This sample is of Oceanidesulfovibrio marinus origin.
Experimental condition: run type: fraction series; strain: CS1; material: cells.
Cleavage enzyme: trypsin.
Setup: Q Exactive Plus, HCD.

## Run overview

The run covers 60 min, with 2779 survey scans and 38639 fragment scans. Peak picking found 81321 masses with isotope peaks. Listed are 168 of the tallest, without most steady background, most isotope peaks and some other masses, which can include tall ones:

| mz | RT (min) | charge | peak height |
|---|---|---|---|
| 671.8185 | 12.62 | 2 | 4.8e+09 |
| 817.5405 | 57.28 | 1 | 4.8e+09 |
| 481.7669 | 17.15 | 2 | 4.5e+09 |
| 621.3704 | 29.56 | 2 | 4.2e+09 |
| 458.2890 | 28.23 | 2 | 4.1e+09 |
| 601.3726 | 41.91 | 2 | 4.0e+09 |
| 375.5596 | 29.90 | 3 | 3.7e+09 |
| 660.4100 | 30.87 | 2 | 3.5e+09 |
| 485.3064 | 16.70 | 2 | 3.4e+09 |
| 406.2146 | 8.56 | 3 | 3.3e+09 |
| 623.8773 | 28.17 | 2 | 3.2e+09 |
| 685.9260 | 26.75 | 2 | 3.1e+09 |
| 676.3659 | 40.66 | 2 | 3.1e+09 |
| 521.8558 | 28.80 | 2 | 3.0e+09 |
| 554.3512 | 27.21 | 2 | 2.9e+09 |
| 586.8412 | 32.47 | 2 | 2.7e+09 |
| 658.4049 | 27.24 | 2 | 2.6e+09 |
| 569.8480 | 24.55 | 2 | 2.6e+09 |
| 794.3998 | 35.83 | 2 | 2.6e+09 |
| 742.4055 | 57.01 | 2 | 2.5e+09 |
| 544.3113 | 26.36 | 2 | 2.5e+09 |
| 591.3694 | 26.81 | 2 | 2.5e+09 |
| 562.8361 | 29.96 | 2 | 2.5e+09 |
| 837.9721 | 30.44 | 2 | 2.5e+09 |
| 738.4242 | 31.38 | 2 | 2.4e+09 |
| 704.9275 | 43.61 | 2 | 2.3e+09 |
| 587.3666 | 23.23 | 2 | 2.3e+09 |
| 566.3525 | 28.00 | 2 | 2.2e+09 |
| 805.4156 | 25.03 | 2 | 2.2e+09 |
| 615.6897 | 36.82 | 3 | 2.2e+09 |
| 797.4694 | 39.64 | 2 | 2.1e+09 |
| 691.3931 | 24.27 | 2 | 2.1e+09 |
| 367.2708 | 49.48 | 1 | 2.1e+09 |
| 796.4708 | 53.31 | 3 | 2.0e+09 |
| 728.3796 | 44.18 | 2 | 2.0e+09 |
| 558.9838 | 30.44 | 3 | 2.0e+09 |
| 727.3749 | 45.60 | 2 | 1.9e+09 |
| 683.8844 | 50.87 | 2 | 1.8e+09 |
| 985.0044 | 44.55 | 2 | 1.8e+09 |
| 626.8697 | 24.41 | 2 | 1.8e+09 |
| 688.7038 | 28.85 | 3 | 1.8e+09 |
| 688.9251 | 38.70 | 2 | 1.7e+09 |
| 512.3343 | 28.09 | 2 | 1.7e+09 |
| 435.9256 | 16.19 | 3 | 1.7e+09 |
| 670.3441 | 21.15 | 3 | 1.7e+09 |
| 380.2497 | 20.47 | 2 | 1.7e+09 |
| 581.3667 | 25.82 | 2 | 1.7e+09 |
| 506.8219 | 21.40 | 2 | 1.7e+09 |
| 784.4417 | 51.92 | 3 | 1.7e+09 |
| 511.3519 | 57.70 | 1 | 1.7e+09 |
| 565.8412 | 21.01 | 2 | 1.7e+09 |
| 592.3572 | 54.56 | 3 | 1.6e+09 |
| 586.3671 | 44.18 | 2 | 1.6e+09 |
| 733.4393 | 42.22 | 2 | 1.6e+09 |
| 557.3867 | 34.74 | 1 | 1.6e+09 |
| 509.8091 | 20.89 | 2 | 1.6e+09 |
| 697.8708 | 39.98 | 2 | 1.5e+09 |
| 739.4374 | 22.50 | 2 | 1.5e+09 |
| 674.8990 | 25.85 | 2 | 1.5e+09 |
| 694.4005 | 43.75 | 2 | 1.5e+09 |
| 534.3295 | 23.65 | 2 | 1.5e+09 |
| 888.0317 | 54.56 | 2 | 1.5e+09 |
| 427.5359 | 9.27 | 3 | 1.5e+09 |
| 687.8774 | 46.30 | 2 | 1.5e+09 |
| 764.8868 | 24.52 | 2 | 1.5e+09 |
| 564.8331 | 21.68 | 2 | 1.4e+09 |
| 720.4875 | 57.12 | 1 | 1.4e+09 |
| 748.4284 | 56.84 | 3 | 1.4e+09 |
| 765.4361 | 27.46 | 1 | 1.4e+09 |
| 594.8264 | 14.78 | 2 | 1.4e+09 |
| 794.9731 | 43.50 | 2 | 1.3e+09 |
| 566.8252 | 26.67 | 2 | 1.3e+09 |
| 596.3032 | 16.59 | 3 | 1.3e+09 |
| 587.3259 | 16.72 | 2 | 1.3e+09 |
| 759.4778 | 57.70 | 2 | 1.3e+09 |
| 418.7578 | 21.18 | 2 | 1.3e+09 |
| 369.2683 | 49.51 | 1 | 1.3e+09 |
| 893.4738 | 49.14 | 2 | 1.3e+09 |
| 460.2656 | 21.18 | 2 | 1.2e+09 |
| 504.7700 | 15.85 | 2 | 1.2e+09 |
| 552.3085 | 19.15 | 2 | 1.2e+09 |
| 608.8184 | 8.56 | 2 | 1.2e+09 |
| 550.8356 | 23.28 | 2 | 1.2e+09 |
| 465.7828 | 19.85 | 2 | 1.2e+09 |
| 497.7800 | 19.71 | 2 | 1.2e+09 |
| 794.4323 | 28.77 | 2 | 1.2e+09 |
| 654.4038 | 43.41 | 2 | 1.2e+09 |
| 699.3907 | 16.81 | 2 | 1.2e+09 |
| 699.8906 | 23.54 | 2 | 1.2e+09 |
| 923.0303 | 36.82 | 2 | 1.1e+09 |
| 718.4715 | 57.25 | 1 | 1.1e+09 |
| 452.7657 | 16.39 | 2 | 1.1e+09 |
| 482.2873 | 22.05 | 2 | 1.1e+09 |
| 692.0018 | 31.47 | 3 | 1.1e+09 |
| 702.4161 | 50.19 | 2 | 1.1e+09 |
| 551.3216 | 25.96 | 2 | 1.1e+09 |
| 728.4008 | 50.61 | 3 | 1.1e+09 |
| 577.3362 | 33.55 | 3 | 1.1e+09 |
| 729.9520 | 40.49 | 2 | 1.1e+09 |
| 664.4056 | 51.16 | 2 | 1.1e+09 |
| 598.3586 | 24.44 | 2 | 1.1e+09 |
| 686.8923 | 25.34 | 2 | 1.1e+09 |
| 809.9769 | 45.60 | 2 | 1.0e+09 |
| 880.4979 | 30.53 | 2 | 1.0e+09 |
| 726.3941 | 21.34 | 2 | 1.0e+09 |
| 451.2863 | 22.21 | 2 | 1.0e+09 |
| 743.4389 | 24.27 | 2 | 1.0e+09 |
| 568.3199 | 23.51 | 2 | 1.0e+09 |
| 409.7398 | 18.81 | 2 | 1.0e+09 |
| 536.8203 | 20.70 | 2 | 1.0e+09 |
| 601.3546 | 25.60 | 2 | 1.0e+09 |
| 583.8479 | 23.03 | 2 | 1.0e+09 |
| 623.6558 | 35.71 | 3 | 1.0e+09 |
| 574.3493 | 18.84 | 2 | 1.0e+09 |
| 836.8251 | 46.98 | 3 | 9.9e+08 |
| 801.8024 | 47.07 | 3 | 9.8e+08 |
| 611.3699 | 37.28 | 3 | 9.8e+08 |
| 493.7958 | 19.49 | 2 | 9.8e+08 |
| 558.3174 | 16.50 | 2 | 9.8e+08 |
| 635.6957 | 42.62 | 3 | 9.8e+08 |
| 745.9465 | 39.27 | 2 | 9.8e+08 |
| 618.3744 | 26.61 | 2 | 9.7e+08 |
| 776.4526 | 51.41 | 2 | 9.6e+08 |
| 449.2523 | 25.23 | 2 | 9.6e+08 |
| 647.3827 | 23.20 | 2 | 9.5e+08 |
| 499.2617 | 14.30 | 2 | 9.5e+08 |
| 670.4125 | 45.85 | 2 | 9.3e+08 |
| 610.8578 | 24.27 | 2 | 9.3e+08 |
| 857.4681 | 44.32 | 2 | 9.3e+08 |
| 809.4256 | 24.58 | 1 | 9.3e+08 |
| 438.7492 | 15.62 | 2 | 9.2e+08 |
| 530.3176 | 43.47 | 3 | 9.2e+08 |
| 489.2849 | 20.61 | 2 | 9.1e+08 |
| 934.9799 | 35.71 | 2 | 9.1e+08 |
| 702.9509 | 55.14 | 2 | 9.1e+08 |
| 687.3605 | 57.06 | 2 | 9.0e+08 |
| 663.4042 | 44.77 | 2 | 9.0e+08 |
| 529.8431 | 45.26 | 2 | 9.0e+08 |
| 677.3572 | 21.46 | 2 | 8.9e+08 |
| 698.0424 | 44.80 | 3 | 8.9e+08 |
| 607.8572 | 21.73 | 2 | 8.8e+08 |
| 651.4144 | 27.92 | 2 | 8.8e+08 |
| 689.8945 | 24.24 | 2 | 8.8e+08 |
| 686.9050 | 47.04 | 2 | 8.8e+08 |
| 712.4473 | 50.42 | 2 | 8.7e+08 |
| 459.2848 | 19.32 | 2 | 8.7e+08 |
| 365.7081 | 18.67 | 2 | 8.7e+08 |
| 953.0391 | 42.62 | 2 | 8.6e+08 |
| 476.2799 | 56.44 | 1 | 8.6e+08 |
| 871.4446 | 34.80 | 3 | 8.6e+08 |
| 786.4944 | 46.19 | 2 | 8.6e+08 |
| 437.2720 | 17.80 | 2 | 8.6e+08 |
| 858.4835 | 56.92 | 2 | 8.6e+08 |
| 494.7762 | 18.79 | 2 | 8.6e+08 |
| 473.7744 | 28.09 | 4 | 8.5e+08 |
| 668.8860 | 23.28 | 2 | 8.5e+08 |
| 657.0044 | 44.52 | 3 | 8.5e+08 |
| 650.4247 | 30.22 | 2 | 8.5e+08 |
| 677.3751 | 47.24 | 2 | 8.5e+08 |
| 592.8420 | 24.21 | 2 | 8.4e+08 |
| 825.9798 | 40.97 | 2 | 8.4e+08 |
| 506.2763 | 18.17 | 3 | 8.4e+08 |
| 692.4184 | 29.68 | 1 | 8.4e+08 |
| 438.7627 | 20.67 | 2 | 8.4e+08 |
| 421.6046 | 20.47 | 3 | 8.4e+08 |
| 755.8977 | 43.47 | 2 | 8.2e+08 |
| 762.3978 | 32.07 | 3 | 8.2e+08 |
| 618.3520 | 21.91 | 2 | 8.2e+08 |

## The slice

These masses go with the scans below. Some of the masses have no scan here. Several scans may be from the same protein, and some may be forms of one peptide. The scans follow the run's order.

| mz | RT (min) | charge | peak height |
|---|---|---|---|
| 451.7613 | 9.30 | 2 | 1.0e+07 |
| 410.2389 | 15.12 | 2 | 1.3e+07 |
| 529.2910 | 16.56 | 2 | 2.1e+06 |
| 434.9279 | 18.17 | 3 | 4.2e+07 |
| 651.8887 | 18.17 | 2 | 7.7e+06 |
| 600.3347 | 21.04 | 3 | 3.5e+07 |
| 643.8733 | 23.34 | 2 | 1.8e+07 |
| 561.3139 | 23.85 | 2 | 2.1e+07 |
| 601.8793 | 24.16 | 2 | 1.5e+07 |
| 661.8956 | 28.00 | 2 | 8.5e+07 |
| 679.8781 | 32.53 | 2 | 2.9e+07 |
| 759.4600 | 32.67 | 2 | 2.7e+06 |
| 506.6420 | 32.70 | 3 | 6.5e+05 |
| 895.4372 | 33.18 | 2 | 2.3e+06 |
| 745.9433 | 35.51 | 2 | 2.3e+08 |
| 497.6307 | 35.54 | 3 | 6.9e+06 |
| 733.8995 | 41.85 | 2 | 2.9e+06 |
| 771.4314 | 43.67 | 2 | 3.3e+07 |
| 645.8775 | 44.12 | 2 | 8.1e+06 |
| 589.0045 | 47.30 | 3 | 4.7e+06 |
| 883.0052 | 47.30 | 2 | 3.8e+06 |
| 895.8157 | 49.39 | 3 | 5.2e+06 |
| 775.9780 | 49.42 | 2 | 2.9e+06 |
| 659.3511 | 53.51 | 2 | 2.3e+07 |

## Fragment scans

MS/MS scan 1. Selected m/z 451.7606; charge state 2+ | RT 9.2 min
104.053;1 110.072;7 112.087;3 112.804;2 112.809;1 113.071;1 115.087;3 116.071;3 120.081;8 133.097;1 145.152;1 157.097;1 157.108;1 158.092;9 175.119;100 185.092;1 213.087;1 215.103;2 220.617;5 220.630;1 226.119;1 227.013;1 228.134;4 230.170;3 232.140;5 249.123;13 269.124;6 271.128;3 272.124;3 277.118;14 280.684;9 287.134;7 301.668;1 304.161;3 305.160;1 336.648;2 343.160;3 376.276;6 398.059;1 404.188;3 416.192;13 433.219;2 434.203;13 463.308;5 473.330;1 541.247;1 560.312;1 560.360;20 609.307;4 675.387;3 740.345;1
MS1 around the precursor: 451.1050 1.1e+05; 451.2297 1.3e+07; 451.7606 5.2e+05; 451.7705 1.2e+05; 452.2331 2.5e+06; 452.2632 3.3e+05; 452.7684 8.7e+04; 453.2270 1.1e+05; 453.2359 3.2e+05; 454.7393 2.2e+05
Plausible peptides:
  AGVDPSK[TMT6plex] (prob. 70%)
From: Diaminopimelate decarboxylase (lysA, A0ABX6NBZ9), if the peptide is right
Explained peaks: [(376.276, "y1"), (463.308, "y2"), (560.360, "y3"), (675.387, "y4"), (228.134, "b3"), (343.160, "b4"), (230.170, "whole tag")]

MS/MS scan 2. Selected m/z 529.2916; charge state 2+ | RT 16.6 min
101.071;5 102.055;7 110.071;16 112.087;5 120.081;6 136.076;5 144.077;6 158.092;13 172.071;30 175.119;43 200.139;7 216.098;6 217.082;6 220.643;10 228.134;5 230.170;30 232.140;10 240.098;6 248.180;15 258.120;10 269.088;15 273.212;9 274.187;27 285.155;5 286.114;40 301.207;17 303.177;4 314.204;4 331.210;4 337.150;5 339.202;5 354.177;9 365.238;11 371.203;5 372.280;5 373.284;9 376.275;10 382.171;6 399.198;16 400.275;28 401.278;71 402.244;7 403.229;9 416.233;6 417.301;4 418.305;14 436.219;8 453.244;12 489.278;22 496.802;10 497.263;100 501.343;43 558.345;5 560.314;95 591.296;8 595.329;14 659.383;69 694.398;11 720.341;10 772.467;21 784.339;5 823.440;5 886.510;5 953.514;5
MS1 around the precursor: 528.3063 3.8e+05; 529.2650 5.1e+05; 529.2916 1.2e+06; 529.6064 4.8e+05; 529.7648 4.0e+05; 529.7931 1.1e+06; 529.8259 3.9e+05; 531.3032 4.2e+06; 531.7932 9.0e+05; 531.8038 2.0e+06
Plausible peptides:
  NGNLVASAVGR (prob. 99%)
From: Sporulation related domain-containing protein (E8L03_08030, A0ABX6NE49)
Explained peaks: [(175.119, "y1"), (232.140, "y2"), (331.210, "y3"), (402.244, "y4"), (489.278, "y5"), (560.314, "y6"), (659.383, "y7"), (772.467, "y8"), (886.510, "y9"), (172.071, "b2"), (286.114, "b3"), (399.198, "b4"), (158.092, "y1-17"), (269.088, "b3-17"), (382.171, "b4-17"), (144.077, "a2"), (258.120, "a3"), (371.203, "a4"), (228.134, "int. AVG"), (285.155, "int. GNL"), (112.087, "immonium R-17")]

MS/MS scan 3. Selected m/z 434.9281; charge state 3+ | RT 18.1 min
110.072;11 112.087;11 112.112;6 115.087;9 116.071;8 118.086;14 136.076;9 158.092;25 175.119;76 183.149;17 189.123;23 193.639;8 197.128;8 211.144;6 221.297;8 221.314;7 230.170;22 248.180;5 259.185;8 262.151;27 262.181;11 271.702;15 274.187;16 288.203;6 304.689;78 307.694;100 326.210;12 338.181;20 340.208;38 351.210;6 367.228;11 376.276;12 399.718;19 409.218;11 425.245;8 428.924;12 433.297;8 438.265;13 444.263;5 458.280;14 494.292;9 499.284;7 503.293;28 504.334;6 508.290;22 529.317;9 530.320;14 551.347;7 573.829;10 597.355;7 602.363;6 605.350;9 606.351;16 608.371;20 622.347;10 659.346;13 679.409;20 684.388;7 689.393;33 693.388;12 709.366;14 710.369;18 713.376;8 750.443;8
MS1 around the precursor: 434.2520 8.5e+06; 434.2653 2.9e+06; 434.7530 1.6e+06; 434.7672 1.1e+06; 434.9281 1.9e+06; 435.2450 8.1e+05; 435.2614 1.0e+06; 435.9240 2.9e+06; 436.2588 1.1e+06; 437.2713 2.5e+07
Plausible peptides:
  [TMT6plex]-RLDSVSQIR (prob. 99%)
From: Protein-glutamate methylesterase/protein-glutamine glutaminase (cheB, A0A6P1ZIT9)
Explained peaks: [(175.119, "y1"), (288.203, "y2"), (503.293, "y4"), (602.363, "y5"), (689.393, "y6"), (193.639, "b1^2+"), (307.694, "b3^2+"), (351.210, "b4^2+"), (444.263, "b6^2+"), (508.290, "b7^2+"), (158.092, "y1-17"), (597.355, "b3-17"), (684.388, "b4-17"), (499.284, "b7-18^2+"), (428.924, "precursor-18^3+"), (112.087, "immonium R-17"), (230.170, "whole tag")]

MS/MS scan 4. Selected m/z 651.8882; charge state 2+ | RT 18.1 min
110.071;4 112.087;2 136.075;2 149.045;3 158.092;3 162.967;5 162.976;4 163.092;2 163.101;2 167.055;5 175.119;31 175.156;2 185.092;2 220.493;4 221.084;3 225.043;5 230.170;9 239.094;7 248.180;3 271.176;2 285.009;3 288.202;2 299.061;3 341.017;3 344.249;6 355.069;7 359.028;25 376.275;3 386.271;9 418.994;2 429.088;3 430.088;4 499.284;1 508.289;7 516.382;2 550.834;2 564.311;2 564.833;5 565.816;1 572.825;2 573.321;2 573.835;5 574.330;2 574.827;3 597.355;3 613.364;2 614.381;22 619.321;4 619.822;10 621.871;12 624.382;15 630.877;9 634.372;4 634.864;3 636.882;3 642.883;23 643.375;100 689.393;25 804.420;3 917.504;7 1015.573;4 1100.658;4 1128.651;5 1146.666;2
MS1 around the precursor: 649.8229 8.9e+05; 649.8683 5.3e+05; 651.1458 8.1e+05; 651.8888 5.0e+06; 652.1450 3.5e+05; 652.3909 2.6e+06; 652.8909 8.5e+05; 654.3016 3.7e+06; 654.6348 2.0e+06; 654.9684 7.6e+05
Same neutral mass as scan 3, at another charge and at about the same time. Recurring here: scan 3's b7^2+, y1, y2 and y6.
Plausible peptides:
  [TMT6plex]-RLDSVSQIR (prob. 98%)
From: Protein-glutamate methylesterase/protein-glutamine glutaminase (cheB, A0A6P1ZIT9)
Explained peaks: [(175.119, "y1"), (288.202, "y2"), (689.393, "y6"), (804.420, "y7"), (917.504, "y8"), (386.271, "b1"), (614.381, "b3"), (1015.573, "b7"), (508.289, "b7^2+"), (1128.651, "b8"), (564.833, "b8^2+"), (158.092, "y1-17"), (271.176, "y2-17"), (597.355, "b3-17"), (499.284, "b7-18^2+"), (1100.658, "a8"), (642.883, "precursor-18^2+"), (643.375, "precursor-17^2+"), (112.087, "immonium R-17"), (230.170, "whole tag")]

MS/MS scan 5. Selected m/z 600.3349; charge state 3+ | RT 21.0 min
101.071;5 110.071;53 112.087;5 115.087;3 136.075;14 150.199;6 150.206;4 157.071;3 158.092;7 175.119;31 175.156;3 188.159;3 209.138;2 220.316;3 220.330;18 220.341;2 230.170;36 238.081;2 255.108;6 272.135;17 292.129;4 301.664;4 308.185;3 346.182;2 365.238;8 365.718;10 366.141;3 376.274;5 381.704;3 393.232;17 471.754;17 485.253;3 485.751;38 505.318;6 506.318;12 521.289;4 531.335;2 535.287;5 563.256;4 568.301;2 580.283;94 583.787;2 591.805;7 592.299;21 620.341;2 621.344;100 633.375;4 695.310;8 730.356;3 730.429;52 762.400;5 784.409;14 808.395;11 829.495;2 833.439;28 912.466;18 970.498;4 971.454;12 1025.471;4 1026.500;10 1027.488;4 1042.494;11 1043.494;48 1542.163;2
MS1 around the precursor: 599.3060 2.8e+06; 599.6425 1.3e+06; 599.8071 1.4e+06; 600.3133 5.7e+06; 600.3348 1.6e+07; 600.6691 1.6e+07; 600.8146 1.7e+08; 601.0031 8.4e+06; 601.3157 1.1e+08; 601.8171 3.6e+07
Plausible peptides:
  [TMT6plex]-STLC[Carbamidomethyl]AAHVPQEK[TMT6plex] (prob. 99%)
From: siroheme decarboxylase (DQK91_00255, A0A6P1ZLL4)
Explained peaks: [(376.274, "y1"), (505.318, "y2"), (633.375, "y3"), (730.429, "y4"), (365.718, "y4^2+"), (829.495, "y5"), (531.335, "b3"), (762.400, "b5"), (833.439, "b6"), (970.498, "b7"), (485.751, "b7^2+"), (535.287, "b8^2+"), (308.185, "y3-18^2+"), (101.071, "immonium Q"), (110.071, "immonium H"), (230.170, "whole tag")]

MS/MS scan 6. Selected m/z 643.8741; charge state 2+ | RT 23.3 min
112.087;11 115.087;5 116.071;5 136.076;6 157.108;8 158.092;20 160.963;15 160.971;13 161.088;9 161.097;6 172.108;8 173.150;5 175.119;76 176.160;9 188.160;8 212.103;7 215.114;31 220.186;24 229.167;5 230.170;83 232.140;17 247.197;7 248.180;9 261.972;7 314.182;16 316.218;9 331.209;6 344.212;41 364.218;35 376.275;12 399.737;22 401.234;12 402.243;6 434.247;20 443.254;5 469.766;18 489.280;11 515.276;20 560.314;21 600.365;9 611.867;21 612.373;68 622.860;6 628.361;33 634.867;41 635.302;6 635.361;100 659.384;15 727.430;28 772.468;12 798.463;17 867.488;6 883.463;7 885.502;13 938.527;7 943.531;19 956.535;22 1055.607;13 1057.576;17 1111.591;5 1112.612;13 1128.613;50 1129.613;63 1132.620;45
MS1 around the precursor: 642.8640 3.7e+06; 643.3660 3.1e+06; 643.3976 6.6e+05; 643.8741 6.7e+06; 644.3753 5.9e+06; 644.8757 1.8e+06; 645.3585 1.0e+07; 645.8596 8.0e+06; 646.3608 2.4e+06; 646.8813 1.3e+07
Against scan 2, this peptide measures about 229.16 Da heavier. The peaks in common include that scan's y1, y2, y3, y4, y5, y6, y7 and y8. Moved by the same mass: scan 2's b2 to 401.234, b3 to 515.276, b4 to 628.361.
Plausible peptides:
  [TMT6plex]-NGNLVASAVGR (prob. 99%)
From: Sporulation related domain-containing protein (E8L03_08030, A0ABX6NE49)
Explained peaks: [(175.119, "y1"), (232.140, "y2"), (331.209, "y3"), (402.243, "y4"), (489.280, "y5"), (560.314, "y6"), (659.384, "y7"), (772.468, "y8"), (943.531, "y10"), (344.212, "b1"), (401.234, "b2"), (515.276, "b3"), (628.361, "b4"), (727.430, "b5"), (798.463, "b6"), (885.502, "b7"), (956.535, "b8"), (1055.607, "b9"), (157.108, "y1-18"), (158.092, "y1-17"), (215.114, "y2-17"), (314.182, "y3-17"), (867.488, "b7-18"), (938.527, "b8-18"), (316.218, "a1"), (600.365, "a4"), (634.867, "precursor-18^2+"), (635.361, "precursor-17^2+"), (112.087, "immonium R-17"), (230.170, "whole tag")]

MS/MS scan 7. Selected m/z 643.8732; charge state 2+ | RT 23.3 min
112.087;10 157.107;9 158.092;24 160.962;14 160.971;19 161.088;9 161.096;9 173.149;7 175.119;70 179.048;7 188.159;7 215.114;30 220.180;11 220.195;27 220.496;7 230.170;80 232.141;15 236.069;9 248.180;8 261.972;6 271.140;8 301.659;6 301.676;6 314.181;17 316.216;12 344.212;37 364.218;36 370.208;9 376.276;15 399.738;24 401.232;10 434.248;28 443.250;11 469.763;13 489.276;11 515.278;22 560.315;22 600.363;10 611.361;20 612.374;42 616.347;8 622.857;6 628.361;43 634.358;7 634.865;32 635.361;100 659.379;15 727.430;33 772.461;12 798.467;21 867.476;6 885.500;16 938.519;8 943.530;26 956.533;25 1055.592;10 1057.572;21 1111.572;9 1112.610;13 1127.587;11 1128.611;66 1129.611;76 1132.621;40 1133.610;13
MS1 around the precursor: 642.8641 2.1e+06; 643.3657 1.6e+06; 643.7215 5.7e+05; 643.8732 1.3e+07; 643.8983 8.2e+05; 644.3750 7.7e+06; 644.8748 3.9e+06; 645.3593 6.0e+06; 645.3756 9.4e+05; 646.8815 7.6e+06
Same precursor as scan 6 and at about the same time. Recurring here: scan 6's b9, y1, y2, y5, y6, y7, y8 and y10.
Plausible peptides:
  [TMT6plex]-NGNLVASAVGR (prob. 99%)
From: Sporulation related domain-containing protein (E8L03_08030, A0ABX6NE49)
Explained peaks: [(175.119, "y1"), (232.141, "y2"), (489.276, "y5"), (560.315, "y6"), (659.379, "y7"), (772.461, "y8"), (943.530, "y10"), (344.212, "b1"), (401.232, "b2"), (515.278, "b3"), (628.361, "b4"), (727.430, "b5"), (798.467, "b6"), (885.500, "b7"), (956.533, "b8"), (1055.592, "b9"), (1112.610, "b10"), (157.107, "y1-18"), (158.092, "y1-17"), (215.114, "y2-17"), (314.181, "y3-17"), (867.476, "b7-18"), (938.519, "b8-18"), (316.216, "a1"), (600.363, "a4"), (634.865, "precursor-18^2+"), (635.361, "precursor-17^2+"), (112.087, "immonium R-17"), (230.170, "whole tag")]

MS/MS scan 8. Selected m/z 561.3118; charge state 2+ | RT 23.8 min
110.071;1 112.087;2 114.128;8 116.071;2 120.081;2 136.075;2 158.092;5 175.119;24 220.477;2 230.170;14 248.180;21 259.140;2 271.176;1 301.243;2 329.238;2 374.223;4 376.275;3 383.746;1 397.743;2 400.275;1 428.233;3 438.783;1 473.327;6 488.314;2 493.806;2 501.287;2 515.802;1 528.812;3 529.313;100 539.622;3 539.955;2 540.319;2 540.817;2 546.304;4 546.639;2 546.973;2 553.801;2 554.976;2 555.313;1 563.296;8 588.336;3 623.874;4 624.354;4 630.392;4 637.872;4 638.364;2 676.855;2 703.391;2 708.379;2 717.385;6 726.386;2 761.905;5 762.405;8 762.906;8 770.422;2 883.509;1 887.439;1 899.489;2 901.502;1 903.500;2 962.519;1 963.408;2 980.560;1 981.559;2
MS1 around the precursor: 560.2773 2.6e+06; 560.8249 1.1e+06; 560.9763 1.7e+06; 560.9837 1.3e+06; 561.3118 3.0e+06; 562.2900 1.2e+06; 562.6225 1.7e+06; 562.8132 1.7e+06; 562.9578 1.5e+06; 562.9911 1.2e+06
Plausible peptides:
  [TMT6plex]-M[Oxidation]DGLTALR (prob. 90%)
From: Protein-glutamate methylesterase/protein-glutamine glutaminase (cheB, A0A6P1ZIT9)
Explained peaks: [(175.119, "y1"), (630.392, "y6"), (158.092, "y1-17"), (271.176, "y2-17"), (428.233, "b2-64"), (770.422, "b6-64"), (883.509, "b7-64"), (529.313, "precursor-64^2+"), (112.087, "immonium R-17"), (230.170, "whole tag")]

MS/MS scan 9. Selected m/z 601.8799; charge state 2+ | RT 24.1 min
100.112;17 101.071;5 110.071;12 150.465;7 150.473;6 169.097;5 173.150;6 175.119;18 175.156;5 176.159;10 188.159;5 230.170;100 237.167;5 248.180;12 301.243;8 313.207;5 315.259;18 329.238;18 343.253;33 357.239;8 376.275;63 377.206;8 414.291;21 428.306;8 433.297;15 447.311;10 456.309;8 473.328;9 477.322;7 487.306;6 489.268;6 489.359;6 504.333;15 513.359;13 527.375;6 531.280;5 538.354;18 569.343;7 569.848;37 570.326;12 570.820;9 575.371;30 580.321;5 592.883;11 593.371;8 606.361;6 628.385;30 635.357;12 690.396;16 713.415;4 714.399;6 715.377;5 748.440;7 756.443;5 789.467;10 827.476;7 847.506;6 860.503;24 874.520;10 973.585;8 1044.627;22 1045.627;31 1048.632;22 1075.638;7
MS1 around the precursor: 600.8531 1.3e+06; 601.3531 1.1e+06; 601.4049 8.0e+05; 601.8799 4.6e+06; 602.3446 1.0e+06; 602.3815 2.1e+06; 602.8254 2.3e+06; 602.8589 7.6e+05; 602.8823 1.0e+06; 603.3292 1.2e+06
Plausible peptides:
  [TMT6plex]-IAVDQAK[TMT6plex] (prob. 99%)
From: Sporulation related domain-containing protein (E8L03_08030, A0ABX6NE49)
Explained peaks: [(376.275, "y1"), (447.311, "y2"), (575.371, "y3"), (690.396, "y4"), (789.467, "y5"), (860.503, "y6"), (343.253, "b1"), (414.291, "b2"), (513.359, "b3"), (628.385, "b4"), (756.443, "b5"), (827.476, "b6"), (315.259, "a1"), (101.071, "immonium Q"), (230.170, "whole tag")]

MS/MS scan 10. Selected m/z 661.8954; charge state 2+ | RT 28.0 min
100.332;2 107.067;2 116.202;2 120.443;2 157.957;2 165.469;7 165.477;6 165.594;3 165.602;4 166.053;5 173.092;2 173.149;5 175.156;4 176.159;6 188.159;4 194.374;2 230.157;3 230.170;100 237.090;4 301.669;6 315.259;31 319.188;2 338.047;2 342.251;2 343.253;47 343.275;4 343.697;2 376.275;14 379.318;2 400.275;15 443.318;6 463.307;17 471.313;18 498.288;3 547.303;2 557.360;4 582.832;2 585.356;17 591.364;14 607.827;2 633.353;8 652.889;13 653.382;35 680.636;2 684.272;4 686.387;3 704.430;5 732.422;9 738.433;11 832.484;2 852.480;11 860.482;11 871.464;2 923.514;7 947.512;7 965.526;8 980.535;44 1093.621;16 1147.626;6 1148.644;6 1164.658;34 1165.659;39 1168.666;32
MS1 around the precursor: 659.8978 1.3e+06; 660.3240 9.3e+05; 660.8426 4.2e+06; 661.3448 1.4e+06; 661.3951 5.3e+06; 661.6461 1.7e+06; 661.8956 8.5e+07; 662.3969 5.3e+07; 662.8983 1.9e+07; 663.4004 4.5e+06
Plausible peptides:
  [TMT6plex]-IGANFQSK[TMT6plex] (prob. 99%)
From: siroheme decarboxylase (DQK91_00255, A0A6P1ZLL4)
Explained peaks: [(376.275, "y1"), (463.307, "y2"), (591.364, "y3"), (738.433, "y4"), (852.480, "y5"), (923.514, "y6"), (980.535, "y7"), (343.253, "b1"), (400.275, "b2"), (471.313, "b3"), (585.356, "b4"), (732.422, "b5"), (860.482, "b6"), (947.512, "b7"), (315.259, "a1"), (443.318, "a3"), (557.360, "a4"), (704.430, "a5"), (832.484, "a6"), (652.889, "precursor-18^2+"), (653.382, "precursor-17^2+"), (230.170, "whole tag")]

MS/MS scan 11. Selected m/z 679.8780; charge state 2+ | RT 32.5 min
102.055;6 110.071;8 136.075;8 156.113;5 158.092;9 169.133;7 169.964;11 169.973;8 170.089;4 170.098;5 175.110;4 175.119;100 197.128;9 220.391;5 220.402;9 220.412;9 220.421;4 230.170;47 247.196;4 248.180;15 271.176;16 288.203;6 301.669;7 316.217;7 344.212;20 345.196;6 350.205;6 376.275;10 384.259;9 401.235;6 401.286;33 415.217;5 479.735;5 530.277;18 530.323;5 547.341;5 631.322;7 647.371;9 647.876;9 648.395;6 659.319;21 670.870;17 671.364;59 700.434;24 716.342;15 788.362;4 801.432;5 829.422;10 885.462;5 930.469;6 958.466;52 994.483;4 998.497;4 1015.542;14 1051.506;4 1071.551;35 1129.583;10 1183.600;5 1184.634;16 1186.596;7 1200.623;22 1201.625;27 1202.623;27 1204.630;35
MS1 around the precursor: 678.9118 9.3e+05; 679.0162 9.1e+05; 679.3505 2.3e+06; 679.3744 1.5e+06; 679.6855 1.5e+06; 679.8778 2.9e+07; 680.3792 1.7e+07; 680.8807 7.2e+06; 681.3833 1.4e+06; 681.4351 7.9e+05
Plausible peptides:
  [TMT6plex]-NGEEGLELIR (prob. 99%)
From: Protein-glutamate methylesterase/protein-glutamine glutaminase (cheB, A0A6P1ZIT9)
Explained peaks: [(175.119, "y1"), (288.203, "y2"), (401.286, "y3"), (700.434, "y6"), (1015.542, "y9"), (344.212, "b1"), (401.235, "b2"), (530.277, "b3"), (659.319, "b4"), (716.342, "b5"), (829.422, "b6"), (958.466, "b7"), (1071.551, "b8"), (1184.634, "b9"), (158.092, "y1-17"), (271.176, "y2-17"), (384.259, "y3-17"), (316.217, "a1"), (631.322, "a4"), (801.432, "a6"), (930.469, "a7"), (670.870, "precursor-18^2+"), (671.364, "precursor-17^2+"), (102.055, "immonium E"), (230.170, "whole tag")]

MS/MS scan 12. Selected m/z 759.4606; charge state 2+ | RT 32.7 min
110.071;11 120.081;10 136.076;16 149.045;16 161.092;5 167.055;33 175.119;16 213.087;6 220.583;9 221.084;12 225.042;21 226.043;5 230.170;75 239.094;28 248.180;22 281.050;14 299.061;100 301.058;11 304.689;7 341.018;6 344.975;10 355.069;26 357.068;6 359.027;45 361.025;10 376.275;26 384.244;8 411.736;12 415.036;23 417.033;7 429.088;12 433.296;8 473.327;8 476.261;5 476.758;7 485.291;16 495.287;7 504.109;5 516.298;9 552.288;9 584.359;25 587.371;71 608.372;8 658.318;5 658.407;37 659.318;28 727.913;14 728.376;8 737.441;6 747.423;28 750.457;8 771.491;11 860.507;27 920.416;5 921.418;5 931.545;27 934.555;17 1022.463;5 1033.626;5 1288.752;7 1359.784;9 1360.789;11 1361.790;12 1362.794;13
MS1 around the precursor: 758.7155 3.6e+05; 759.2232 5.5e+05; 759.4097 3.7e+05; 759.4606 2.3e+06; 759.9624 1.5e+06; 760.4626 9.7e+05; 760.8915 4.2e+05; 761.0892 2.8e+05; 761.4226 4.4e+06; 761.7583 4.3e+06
Plausible peptides:
  [TMT6plex]-PGTVYIAPGGK[TMT6plex] (prob. 99%)
From: Protein-glutamate methylesterase/protein-glutamine glutaminase (cheB, A0A6P1ZIT9)
Explained peaks: [(376.275, "y1"), (433.296, "y2"), (587.371, "y4"), (658.407, "y5"), (771.491, "y6"), (934.555, "y7"), (1033.626, "y8"), (384.244, "b2"), (485.291, "b3"), (584.359, "b4"), (747.423, "b5"), (860.507, "b6"), (931.545, "b7"), (750.457, "precursor-18^2+"), (136.076, "immonium Y"), (230.170, "whole tag")]

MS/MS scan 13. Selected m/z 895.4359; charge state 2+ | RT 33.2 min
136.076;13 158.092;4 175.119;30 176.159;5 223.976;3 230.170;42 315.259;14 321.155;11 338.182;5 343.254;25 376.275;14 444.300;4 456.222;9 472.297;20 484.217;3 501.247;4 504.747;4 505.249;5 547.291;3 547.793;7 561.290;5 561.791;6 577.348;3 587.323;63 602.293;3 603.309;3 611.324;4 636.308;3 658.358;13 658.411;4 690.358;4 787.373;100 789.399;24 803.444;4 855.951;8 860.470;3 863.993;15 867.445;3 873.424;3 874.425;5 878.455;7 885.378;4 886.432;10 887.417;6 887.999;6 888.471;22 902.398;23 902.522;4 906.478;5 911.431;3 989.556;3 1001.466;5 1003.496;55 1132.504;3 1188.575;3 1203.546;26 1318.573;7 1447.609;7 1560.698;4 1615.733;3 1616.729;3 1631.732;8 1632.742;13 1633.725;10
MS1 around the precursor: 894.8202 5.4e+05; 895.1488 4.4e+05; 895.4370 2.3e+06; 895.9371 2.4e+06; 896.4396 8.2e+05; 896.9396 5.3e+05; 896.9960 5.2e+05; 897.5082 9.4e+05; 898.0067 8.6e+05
Plausible peptides:
  [TMT6plex]-LEDAMVN[Deamidated]GQTYYR (prob. 99%)
From: Sporulation related domain-containing protein (E8L03_08030, A0ABX6NE49)
Explained peaks: [(175.119, "y1"), (338.182, "y2"), (501.247, "y3"), (602.293, "y4"), (787.373, "y6"), (902.398, "y7"), (1001.466, "y8"), (1132.504, "y9"), (1203.546, "y10"), (1318.573, "y11"), (1447.609, "y12"), (343.254, "b1"), (472.297, "b2"), (587.323, "b3"), (658.358, "b4"), (789.399, "b5"), (888.471, "b6"), (1003.496, "b7"), (1188.575, "b9"), (158.092, "y1-17"), (321.155, "y2-17"), (484.217, "y3-17"), (885.378, "y7-17"), (315.259, "a1"), (444.300, "a2"), (860.470, "a6"), (886.432, "precursor-18^2+"), (136.076, "immonium Y"), (230.170, "whole tag")]

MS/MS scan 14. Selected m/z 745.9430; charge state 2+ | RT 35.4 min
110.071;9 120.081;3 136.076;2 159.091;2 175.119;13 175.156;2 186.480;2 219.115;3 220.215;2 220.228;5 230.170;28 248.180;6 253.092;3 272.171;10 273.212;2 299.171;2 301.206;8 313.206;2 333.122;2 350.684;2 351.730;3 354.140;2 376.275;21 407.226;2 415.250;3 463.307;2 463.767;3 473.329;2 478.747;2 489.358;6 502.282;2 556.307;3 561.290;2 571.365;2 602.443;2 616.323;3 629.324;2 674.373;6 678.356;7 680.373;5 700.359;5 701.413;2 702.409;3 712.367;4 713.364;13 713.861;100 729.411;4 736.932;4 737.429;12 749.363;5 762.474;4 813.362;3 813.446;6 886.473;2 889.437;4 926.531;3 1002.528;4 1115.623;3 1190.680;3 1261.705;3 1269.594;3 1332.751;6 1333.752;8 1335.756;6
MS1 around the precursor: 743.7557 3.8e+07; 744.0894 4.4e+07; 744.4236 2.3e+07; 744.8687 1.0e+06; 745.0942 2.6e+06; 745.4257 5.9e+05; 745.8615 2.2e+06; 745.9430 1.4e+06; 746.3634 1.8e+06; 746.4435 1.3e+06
Plausible peptides:
  [TMT6plex]-ANSNLC[Carbamidomethyl]ILK[TMT6plex] (prob. 99%)
From: Diaminopimelate decarboxylase (lysA, A0ABX6NBZ9)
Explained peaks: [(376.275, "y1"), (489.358, "y2"), (602.443, "y3"), (762.474, "y4"), (1190.680, "y8"), (301.206, "b1"), (415.250, "b2"), (502.282, "b3"), (616.323, "b4"), (729.411, "b5"), (889.437, "b6"), (1002.528, "b7"), (1115.623, "b8"), (273.212, "a1"), (701.413, "a5"), (736.932, "precursor-18^2+"), (737.429, "precursor-17^2+"), (230.170, "whole tag")]

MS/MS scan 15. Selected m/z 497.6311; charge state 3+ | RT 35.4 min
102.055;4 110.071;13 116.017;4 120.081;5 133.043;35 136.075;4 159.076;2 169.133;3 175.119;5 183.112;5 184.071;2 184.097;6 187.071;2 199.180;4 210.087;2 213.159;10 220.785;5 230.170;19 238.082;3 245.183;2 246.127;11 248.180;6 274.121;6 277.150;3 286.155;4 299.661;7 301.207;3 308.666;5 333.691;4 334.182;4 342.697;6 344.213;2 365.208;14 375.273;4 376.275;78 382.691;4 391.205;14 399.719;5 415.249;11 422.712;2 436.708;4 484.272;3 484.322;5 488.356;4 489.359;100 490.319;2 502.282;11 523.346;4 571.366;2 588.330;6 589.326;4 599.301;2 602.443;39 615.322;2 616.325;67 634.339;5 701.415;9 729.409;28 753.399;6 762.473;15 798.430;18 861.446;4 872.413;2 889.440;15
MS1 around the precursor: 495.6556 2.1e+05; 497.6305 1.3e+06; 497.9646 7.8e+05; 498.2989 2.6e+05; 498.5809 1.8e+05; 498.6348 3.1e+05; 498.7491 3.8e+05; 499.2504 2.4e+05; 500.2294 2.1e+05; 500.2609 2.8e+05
The same neutral mass as scan 14, in a different charge state and at about the same time. Shared peaks include that scan's b3, b4, b5, b6, y1, y2, y3 and y4.
Plausible peptides:
  [TMT6plex]-ANSNLC[Carbamidomethyl]ILK[TMT6plex] (prob. 99%)
From: Diaminopimelate decarboxylase (lysA, A0ABX6NBZ9)
Explained peaks: [(376.275, "y1"), (489.359, "y2"), (245.183, "y2^2+"), (602.443, "y3"), (762.473, "y4"), (301.207, "b1"), (415.249, "b2"), (502.282, "b3"), (616.325, "b4"), (729.409, "b5"), (889.440, "b6"), (484.272, "b3-18"), (599.301, "b4-17"), (872.413, "b6-17"), (588.330, "a4"), (701.415, "a5"), (861.446, "a6"), (246.127, "int. LC[Carbamidomethyl]-28"), (274.121, "int. LC[Carbamidomethyl]"), (133.043, "immonium C(cam)"), (230.170, "whole tag")]

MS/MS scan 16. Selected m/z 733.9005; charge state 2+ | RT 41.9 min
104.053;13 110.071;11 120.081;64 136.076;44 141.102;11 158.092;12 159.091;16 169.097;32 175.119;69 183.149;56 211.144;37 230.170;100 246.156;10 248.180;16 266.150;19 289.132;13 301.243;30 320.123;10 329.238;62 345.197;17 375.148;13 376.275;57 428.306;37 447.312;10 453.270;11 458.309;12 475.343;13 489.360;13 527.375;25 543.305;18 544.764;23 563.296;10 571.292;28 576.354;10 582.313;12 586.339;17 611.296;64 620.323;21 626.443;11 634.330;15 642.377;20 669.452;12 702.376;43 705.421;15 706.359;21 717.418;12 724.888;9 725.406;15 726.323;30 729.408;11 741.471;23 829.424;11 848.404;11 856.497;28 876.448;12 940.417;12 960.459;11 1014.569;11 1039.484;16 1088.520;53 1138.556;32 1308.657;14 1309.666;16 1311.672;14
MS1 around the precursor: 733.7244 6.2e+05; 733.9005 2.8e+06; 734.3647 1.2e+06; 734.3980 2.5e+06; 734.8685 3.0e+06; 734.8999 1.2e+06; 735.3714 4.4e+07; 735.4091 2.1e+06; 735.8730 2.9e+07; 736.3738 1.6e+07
Plausible peptides:
  [TMT6plex]-VVVVDDSAFMR (prob. 99%)
From: Protein-glutamate methylesterase/protein-glutamine glutaminase (cheB, A0A6P1ZIT9)
Explained peaks: [(175.119, "y1"), (611.296, "y5"), (726.323, "y6"), (940.417, "y8"), (1039.484, "y9"), (1138.556, "y10"), (329.238, "b1"), (428.306, "b2"), (527.375, "b3"), (626.443, "b4"), (741.471, "b5"), (856.497, "b6"), (1014.569, "b8"), (158.092, "y1-17"), (289.132, "y2-17"), (301.243, "a1"), (724.888, "precursor-18^2+"), (104.053, "immonium M"), (120.081, "immonium F"), (230.170, "whole tag")]

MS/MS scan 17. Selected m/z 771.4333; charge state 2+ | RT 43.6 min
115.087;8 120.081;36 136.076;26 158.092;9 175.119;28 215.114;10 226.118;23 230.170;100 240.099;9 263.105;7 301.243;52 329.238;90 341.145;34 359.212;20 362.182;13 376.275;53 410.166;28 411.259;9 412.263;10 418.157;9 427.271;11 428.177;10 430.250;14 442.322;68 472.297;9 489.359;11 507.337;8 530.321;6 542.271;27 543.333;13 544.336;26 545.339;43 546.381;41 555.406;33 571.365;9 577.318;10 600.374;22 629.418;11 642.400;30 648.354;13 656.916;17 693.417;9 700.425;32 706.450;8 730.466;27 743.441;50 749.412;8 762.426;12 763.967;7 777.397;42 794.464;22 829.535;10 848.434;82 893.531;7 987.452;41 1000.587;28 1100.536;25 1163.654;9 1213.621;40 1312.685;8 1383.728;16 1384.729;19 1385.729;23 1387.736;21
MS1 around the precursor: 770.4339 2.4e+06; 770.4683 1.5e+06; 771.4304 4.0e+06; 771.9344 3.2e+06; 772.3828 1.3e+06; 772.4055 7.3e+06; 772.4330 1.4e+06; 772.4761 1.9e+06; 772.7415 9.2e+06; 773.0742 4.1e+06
Plausible peptides:
  [TMT6plex]-VLIGSTAEYFGR (prob. 99%)
From: Protein-glutamate methylesterase/protein-glutamine glutaminase (cheB, A0A6P1ZIT9)
Explained peaks: [(175.119, "y1"), (542.271, "y4"), (987.452, "y9"), (1100.536, "y10"), (1213.621, "y11"), (329.238, "b1"), (442.322, "b2"), (555.406, "b3"), (1000.587, "b8"), (1163.654, "b9"), (158.092, "y1-17"), (215.114, "y2-17"), (362.182, "y3-17"), (301.243, "a1"), (762.426, "precursor-18^2+"), (120.081, "immonium F"), (136.076, "immonium Y"), (230.170, "whole tag")]

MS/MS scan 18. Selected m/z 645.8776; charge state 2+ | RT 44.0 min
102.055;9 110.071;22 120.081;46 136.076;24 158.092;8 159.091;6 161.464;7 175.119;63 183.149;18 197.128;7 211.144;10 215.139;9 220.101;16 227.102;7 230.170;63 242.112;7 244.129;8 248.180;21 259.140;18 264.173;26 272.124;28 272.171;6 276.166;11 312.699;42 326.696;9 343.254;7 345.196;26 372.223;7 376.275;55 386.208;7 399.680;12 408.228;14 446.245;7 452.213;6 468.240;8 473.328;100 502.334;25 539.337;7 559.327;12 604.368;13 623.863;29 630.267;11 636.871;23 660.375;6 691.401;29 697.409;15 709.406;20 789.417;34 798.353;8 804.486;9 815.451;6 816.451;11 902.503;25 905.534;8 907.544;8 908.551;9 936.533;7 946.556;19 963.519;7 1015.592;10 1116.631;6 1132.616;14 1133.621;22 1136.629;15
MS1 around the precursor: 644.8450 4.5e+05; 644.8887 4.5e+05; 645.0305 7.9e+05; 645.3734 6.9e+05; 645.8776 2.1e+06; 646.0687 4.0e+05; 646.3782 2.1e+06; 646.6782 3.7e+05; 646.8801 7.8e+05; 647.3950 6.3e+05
Plausible peptides:
  [TMT6plex]-DTLTELLTR (prob. 99%)
From: MarR family transcriptional regulator (DQK91_15515, A0A6P1ZE03)
Explained peaks: [(175.119, "y1"), (276.166, "y2"), (502.334, "y4"), (946.556, "y8"), (345.196, "b1"), (446.245, "b2"), (559.327, "b3"), (660.375, "b4"), (789.417, "b5"), (902.503, "b6"), (1015.592, "b7"), (1116.631, "b8"), (158.092, "y1-17"), (259.140, "y2-17"), (372.223, "y3-17"), (636.871, "precursor-18^2+"), (102.055, "immonium E"), (230.170, "whole tag")]

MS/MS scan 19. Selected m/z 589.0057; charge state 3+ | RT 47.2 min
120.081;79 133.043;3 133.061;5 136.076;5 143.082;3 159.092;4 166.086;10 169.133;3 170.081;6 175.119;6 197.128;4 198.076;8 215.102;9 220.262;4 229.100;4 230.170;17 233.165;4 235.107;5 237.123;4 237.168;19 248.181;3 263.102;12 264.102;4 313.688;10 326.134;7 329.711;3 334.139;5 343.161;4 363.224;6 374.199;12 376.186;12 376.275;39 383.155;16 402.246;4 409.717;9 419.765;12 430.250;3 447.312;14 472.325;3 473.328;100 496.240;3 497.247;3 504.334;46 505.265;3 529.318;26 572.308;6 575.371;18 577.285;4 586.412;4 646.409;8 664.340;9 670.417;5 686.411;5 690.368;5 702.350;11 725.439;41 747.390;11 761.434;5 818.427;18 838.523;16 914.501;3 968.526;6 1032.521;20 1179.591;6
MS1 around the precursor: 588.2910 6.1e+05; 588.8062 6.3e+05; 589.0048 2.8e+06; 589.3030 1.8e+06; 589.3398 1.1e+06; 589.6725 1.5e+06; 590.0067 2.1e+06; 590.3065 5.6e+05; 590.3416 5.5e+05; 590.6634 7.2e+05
Plausible peptides:
  [TMT6plex]-AM[Oxidation]ELGAVDFIPK[TMT6plex] (prob. 99%)
From: Protein-glutamate methylesterase/protein-glutamine glutaminase (cheB, A0A6P1ZIT9)
Explained peaks: [(376.275, "y1"), (473.328, "y2"), (237.168, "y2^2+"), (586.412, "y3"), (577.285, "b3"), (690.368, "b4"), (747.390, "b5"), (818.427, "b6"), (1032.521, "b8"), (1179.591, "b9"), (529.318, "y8-18^2+"), (968.526, "b8-64"), (215.102, "int. VD"), (235.107, "int. DF-28"), (263.102, "int. DF"), (343.161, "int. GAVD"), (376.186, "int. DFI"), (120.081, "immonium F"), (230.170, "whole tag")]

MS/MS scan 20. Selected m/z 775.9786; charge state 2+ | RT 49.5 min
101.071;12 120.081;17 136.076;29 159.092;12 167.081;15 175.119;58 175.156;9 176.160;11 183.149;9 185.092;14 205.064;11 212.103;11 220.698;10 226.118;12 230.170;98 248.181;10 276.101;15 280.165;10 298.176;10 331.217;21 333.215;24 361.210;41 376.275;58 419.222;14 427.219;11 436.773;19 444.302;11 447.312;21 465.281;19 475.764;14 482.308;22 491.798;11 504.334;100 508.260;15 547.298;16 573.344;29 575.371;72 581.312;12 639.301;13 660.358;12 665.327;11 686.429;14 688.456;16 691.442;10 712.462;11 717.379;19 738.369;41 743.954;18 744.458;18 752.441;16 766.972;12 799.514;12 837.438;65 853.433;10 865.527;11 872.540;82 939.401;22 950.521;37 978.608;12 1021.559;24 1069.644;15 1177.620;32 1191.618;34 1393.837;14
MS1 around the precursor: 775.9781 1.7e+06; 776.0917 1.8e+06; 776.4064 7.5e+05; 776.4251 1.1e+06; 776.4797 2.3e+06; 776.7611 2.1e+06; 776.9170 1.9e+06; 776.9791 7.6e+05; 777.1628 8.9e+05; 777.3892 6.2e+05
Plausible peptides:
  [TMT6plex]-TLEILGVNPPLR (prob. 99%)
From: MarR family transcriptional regulator (DQK91_15515, A0A6P1ZE03)
Explained peaks: [(175.119, "y1"), (482.308, "y4"), (752.441, "y7"), (865.527, "y8"), (978.608, "y9"), (331.217, "b1"), (444.302, "b2"), (573.344, "b3"), (686.429, "b4"), (799.514, "b5"), (1069.644, "b8"), (465.281, "y4-17"), (766.972, "precursor-18^2+"), (230.170, "whole tag")]

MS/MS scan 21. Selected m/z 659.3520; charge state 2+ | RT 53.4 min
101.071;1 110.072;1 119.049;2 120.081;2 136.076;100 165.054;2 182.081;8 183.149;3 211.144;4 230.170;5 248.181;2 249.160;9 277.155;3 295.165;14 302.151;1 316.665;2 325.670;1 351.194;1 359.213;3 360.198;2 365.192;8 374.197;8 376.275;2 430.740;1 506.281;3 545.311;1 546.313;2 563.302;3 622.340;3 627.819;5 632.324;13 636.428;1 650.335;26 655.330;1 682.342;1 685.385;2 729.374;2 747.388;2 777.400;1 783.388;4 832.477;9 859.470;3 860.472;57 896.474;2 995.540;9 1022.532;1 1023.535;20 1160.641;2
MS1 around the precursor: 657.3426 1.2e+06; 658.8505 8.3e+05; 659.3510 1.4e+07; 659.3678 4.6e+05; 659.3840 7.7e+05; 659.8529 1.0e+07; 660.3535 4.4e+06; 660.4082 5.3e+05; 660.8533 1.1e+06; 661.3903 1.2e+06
Plausible peptides:
  [TMT6plex]-EFGSPLYIY (prob. 99%)
From: Diaminopimelate decarboxylase (lysA, A0ABX6NBZ9)
Explained peaks: [(182.081, "y1"), (295.165, "y2"), (359.213, "b1"), (506.281, "b2"), (563.302, "b3"), (650.335, "b4"), (747.388, "b5"), (860.472, "b6"), (1023.535, "b7"), (277.155, "y2-18"), (632.324, "b4-18"), (729.374, "b5-18"), (622.340, "a4"), (832.477, "a6"), (995.540, "a7"), (183.149, "int. PL-28"), (211.144, "int. PL"), (120.081, "immonium F"), (136.076, "immonium Y"), (230.170, "whole tag")]

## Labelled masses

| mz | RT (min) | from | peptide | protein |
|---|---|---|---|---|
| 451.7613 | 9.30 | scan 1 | AGVDPSK[TMT6plex] (uncertain) | lysA, if the peptide is right |
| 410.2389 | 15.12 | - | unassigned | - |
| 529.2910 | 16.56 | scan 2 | NGNLVASAVGR | Sporulation related domain-containing protein (A0ABX6NE49) |
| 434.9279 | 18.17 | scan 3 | [TMT6plex]-RLDSVSQIR | cheB |
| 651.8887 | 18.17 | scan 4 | [TMT6plex]-RLDSVSQIR | cheB |
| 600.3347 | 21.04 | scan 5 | [TMT6plex]-STLC[Carbamidomethyl]AAHVPQEK[TMT6plex] | siroheme decarboxylase (A0A6P1ZLL4) |
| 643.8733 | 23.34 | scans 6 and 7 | [TMT6plex]-NGNLVASAVGR | Sporulation related domain-containing protein (A0ABX6NE49) |
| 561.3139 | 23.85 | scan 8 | [TMT6plex]-M[Oxidation]DGLTALR | cheB |
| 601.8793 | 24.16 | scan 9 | [TMT6plex]-IAVDQAK[TMT6plex] | Sporulation related domain-containing protein (A0ABX6NE49) |
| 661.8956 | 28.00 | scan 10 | [TMT6plex]-IGANFQSK[TMT6plex] | siroheme decarboxylase (A0A6P1ZLL4) |
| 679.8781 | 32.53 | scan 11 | [TMT6plex]-NGEEGLELIR | cheB |
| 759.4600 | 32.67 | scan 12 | [TMT6plex]-PGTVYIAPGGK[TMT6plex] | cheB |
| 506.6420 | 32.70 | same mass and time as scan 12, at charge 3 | [TMT6plex]-PGTVYIAPGGK[TMT6plex] | cheB |
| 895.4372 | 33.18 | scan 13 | [TMT6plex]-LEDAMVN[Deamidated]GQTYYR | Sporulation related domain-containing protein (A0ABX6NE49) |
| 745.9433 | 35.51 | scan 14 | [TMT6plex]-ANSNLC[Carbamidomethyl]ILK[TMT6plex] | lysA |
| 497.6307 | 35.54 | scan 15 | [TMT6plex]-ANSNLC[Carbamidomethyl]ILK[TMT6plex] | lysA |
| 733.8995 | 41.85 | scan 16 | [TMT6plex]-VVVVDDSAFMR | cheB |
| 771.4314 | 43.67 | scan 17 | [TMT6plex]-VLIGSTAEYFGR | cheB |
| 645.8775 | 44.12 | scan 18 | [TMT6plex]-DTLTELLTR | MarR family transcriptional regulator (A0A6P1ZE03) |
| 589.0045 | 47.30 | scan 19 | [TMT6plex]-AM[Oxidation]ELGAVDFIPK[TMT6plex] | cheB |
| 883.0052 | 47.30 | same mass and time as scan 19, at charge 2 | [TMT6plex]-AM[Oxidation]ELGAVDFIPK[TMT6plex] | cheB |
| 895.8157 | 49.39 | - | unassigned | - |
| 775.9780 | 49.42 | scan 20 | [TMT6plex]-TLEILGVNPPLR | MarR family transcriptional regulator (A0A6P1ZE03) |
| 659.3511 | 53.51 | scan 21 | [TMT6plex]-EFGSPLYIY | lysA |

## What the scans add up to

- Scans 2, 6, 7, 9 and 13: 3 peptides of Sporulation related domain-containing protein (E8L03_08030, A0ABX6NE49). These scans cover residues 126-138, 331-341 and 351-357 of its 418 residues.
- Scans 3, 4, 8, 11, 12, 16, 17 and 19: 7 peptides of Protein-glutamate methylesterase/protein-glutamine glutaminase (cheB, A0A6P1ZIT9). These scans cover residues 10-20, 41-50, 66-73, 100-111, 217-225, 237-247 and 277-288 of its 359 residues.
- Scans 5 and 10: 2 peptides of siroheme decarboxylase (DQK91_00255, A0A6P1ZLL4). These scans cover residues 53-60 and 66-77 of its 152 residues.
- Scans 14, 15 and 21: 2 peptides of Diaminopimelate decarboxylase (lysA, A0ABX6NBZ9). These scans cover residues 24-32 and 61-69 of its 418 residues. Scan 1 may belong here too.
- Scans 18 and 20: 2 peptides of MarR family transcriptional regulator (DQK91_15515, A0A6P1ZE03). These scans cover residues 8-19 and 95-103 of its 108 residues.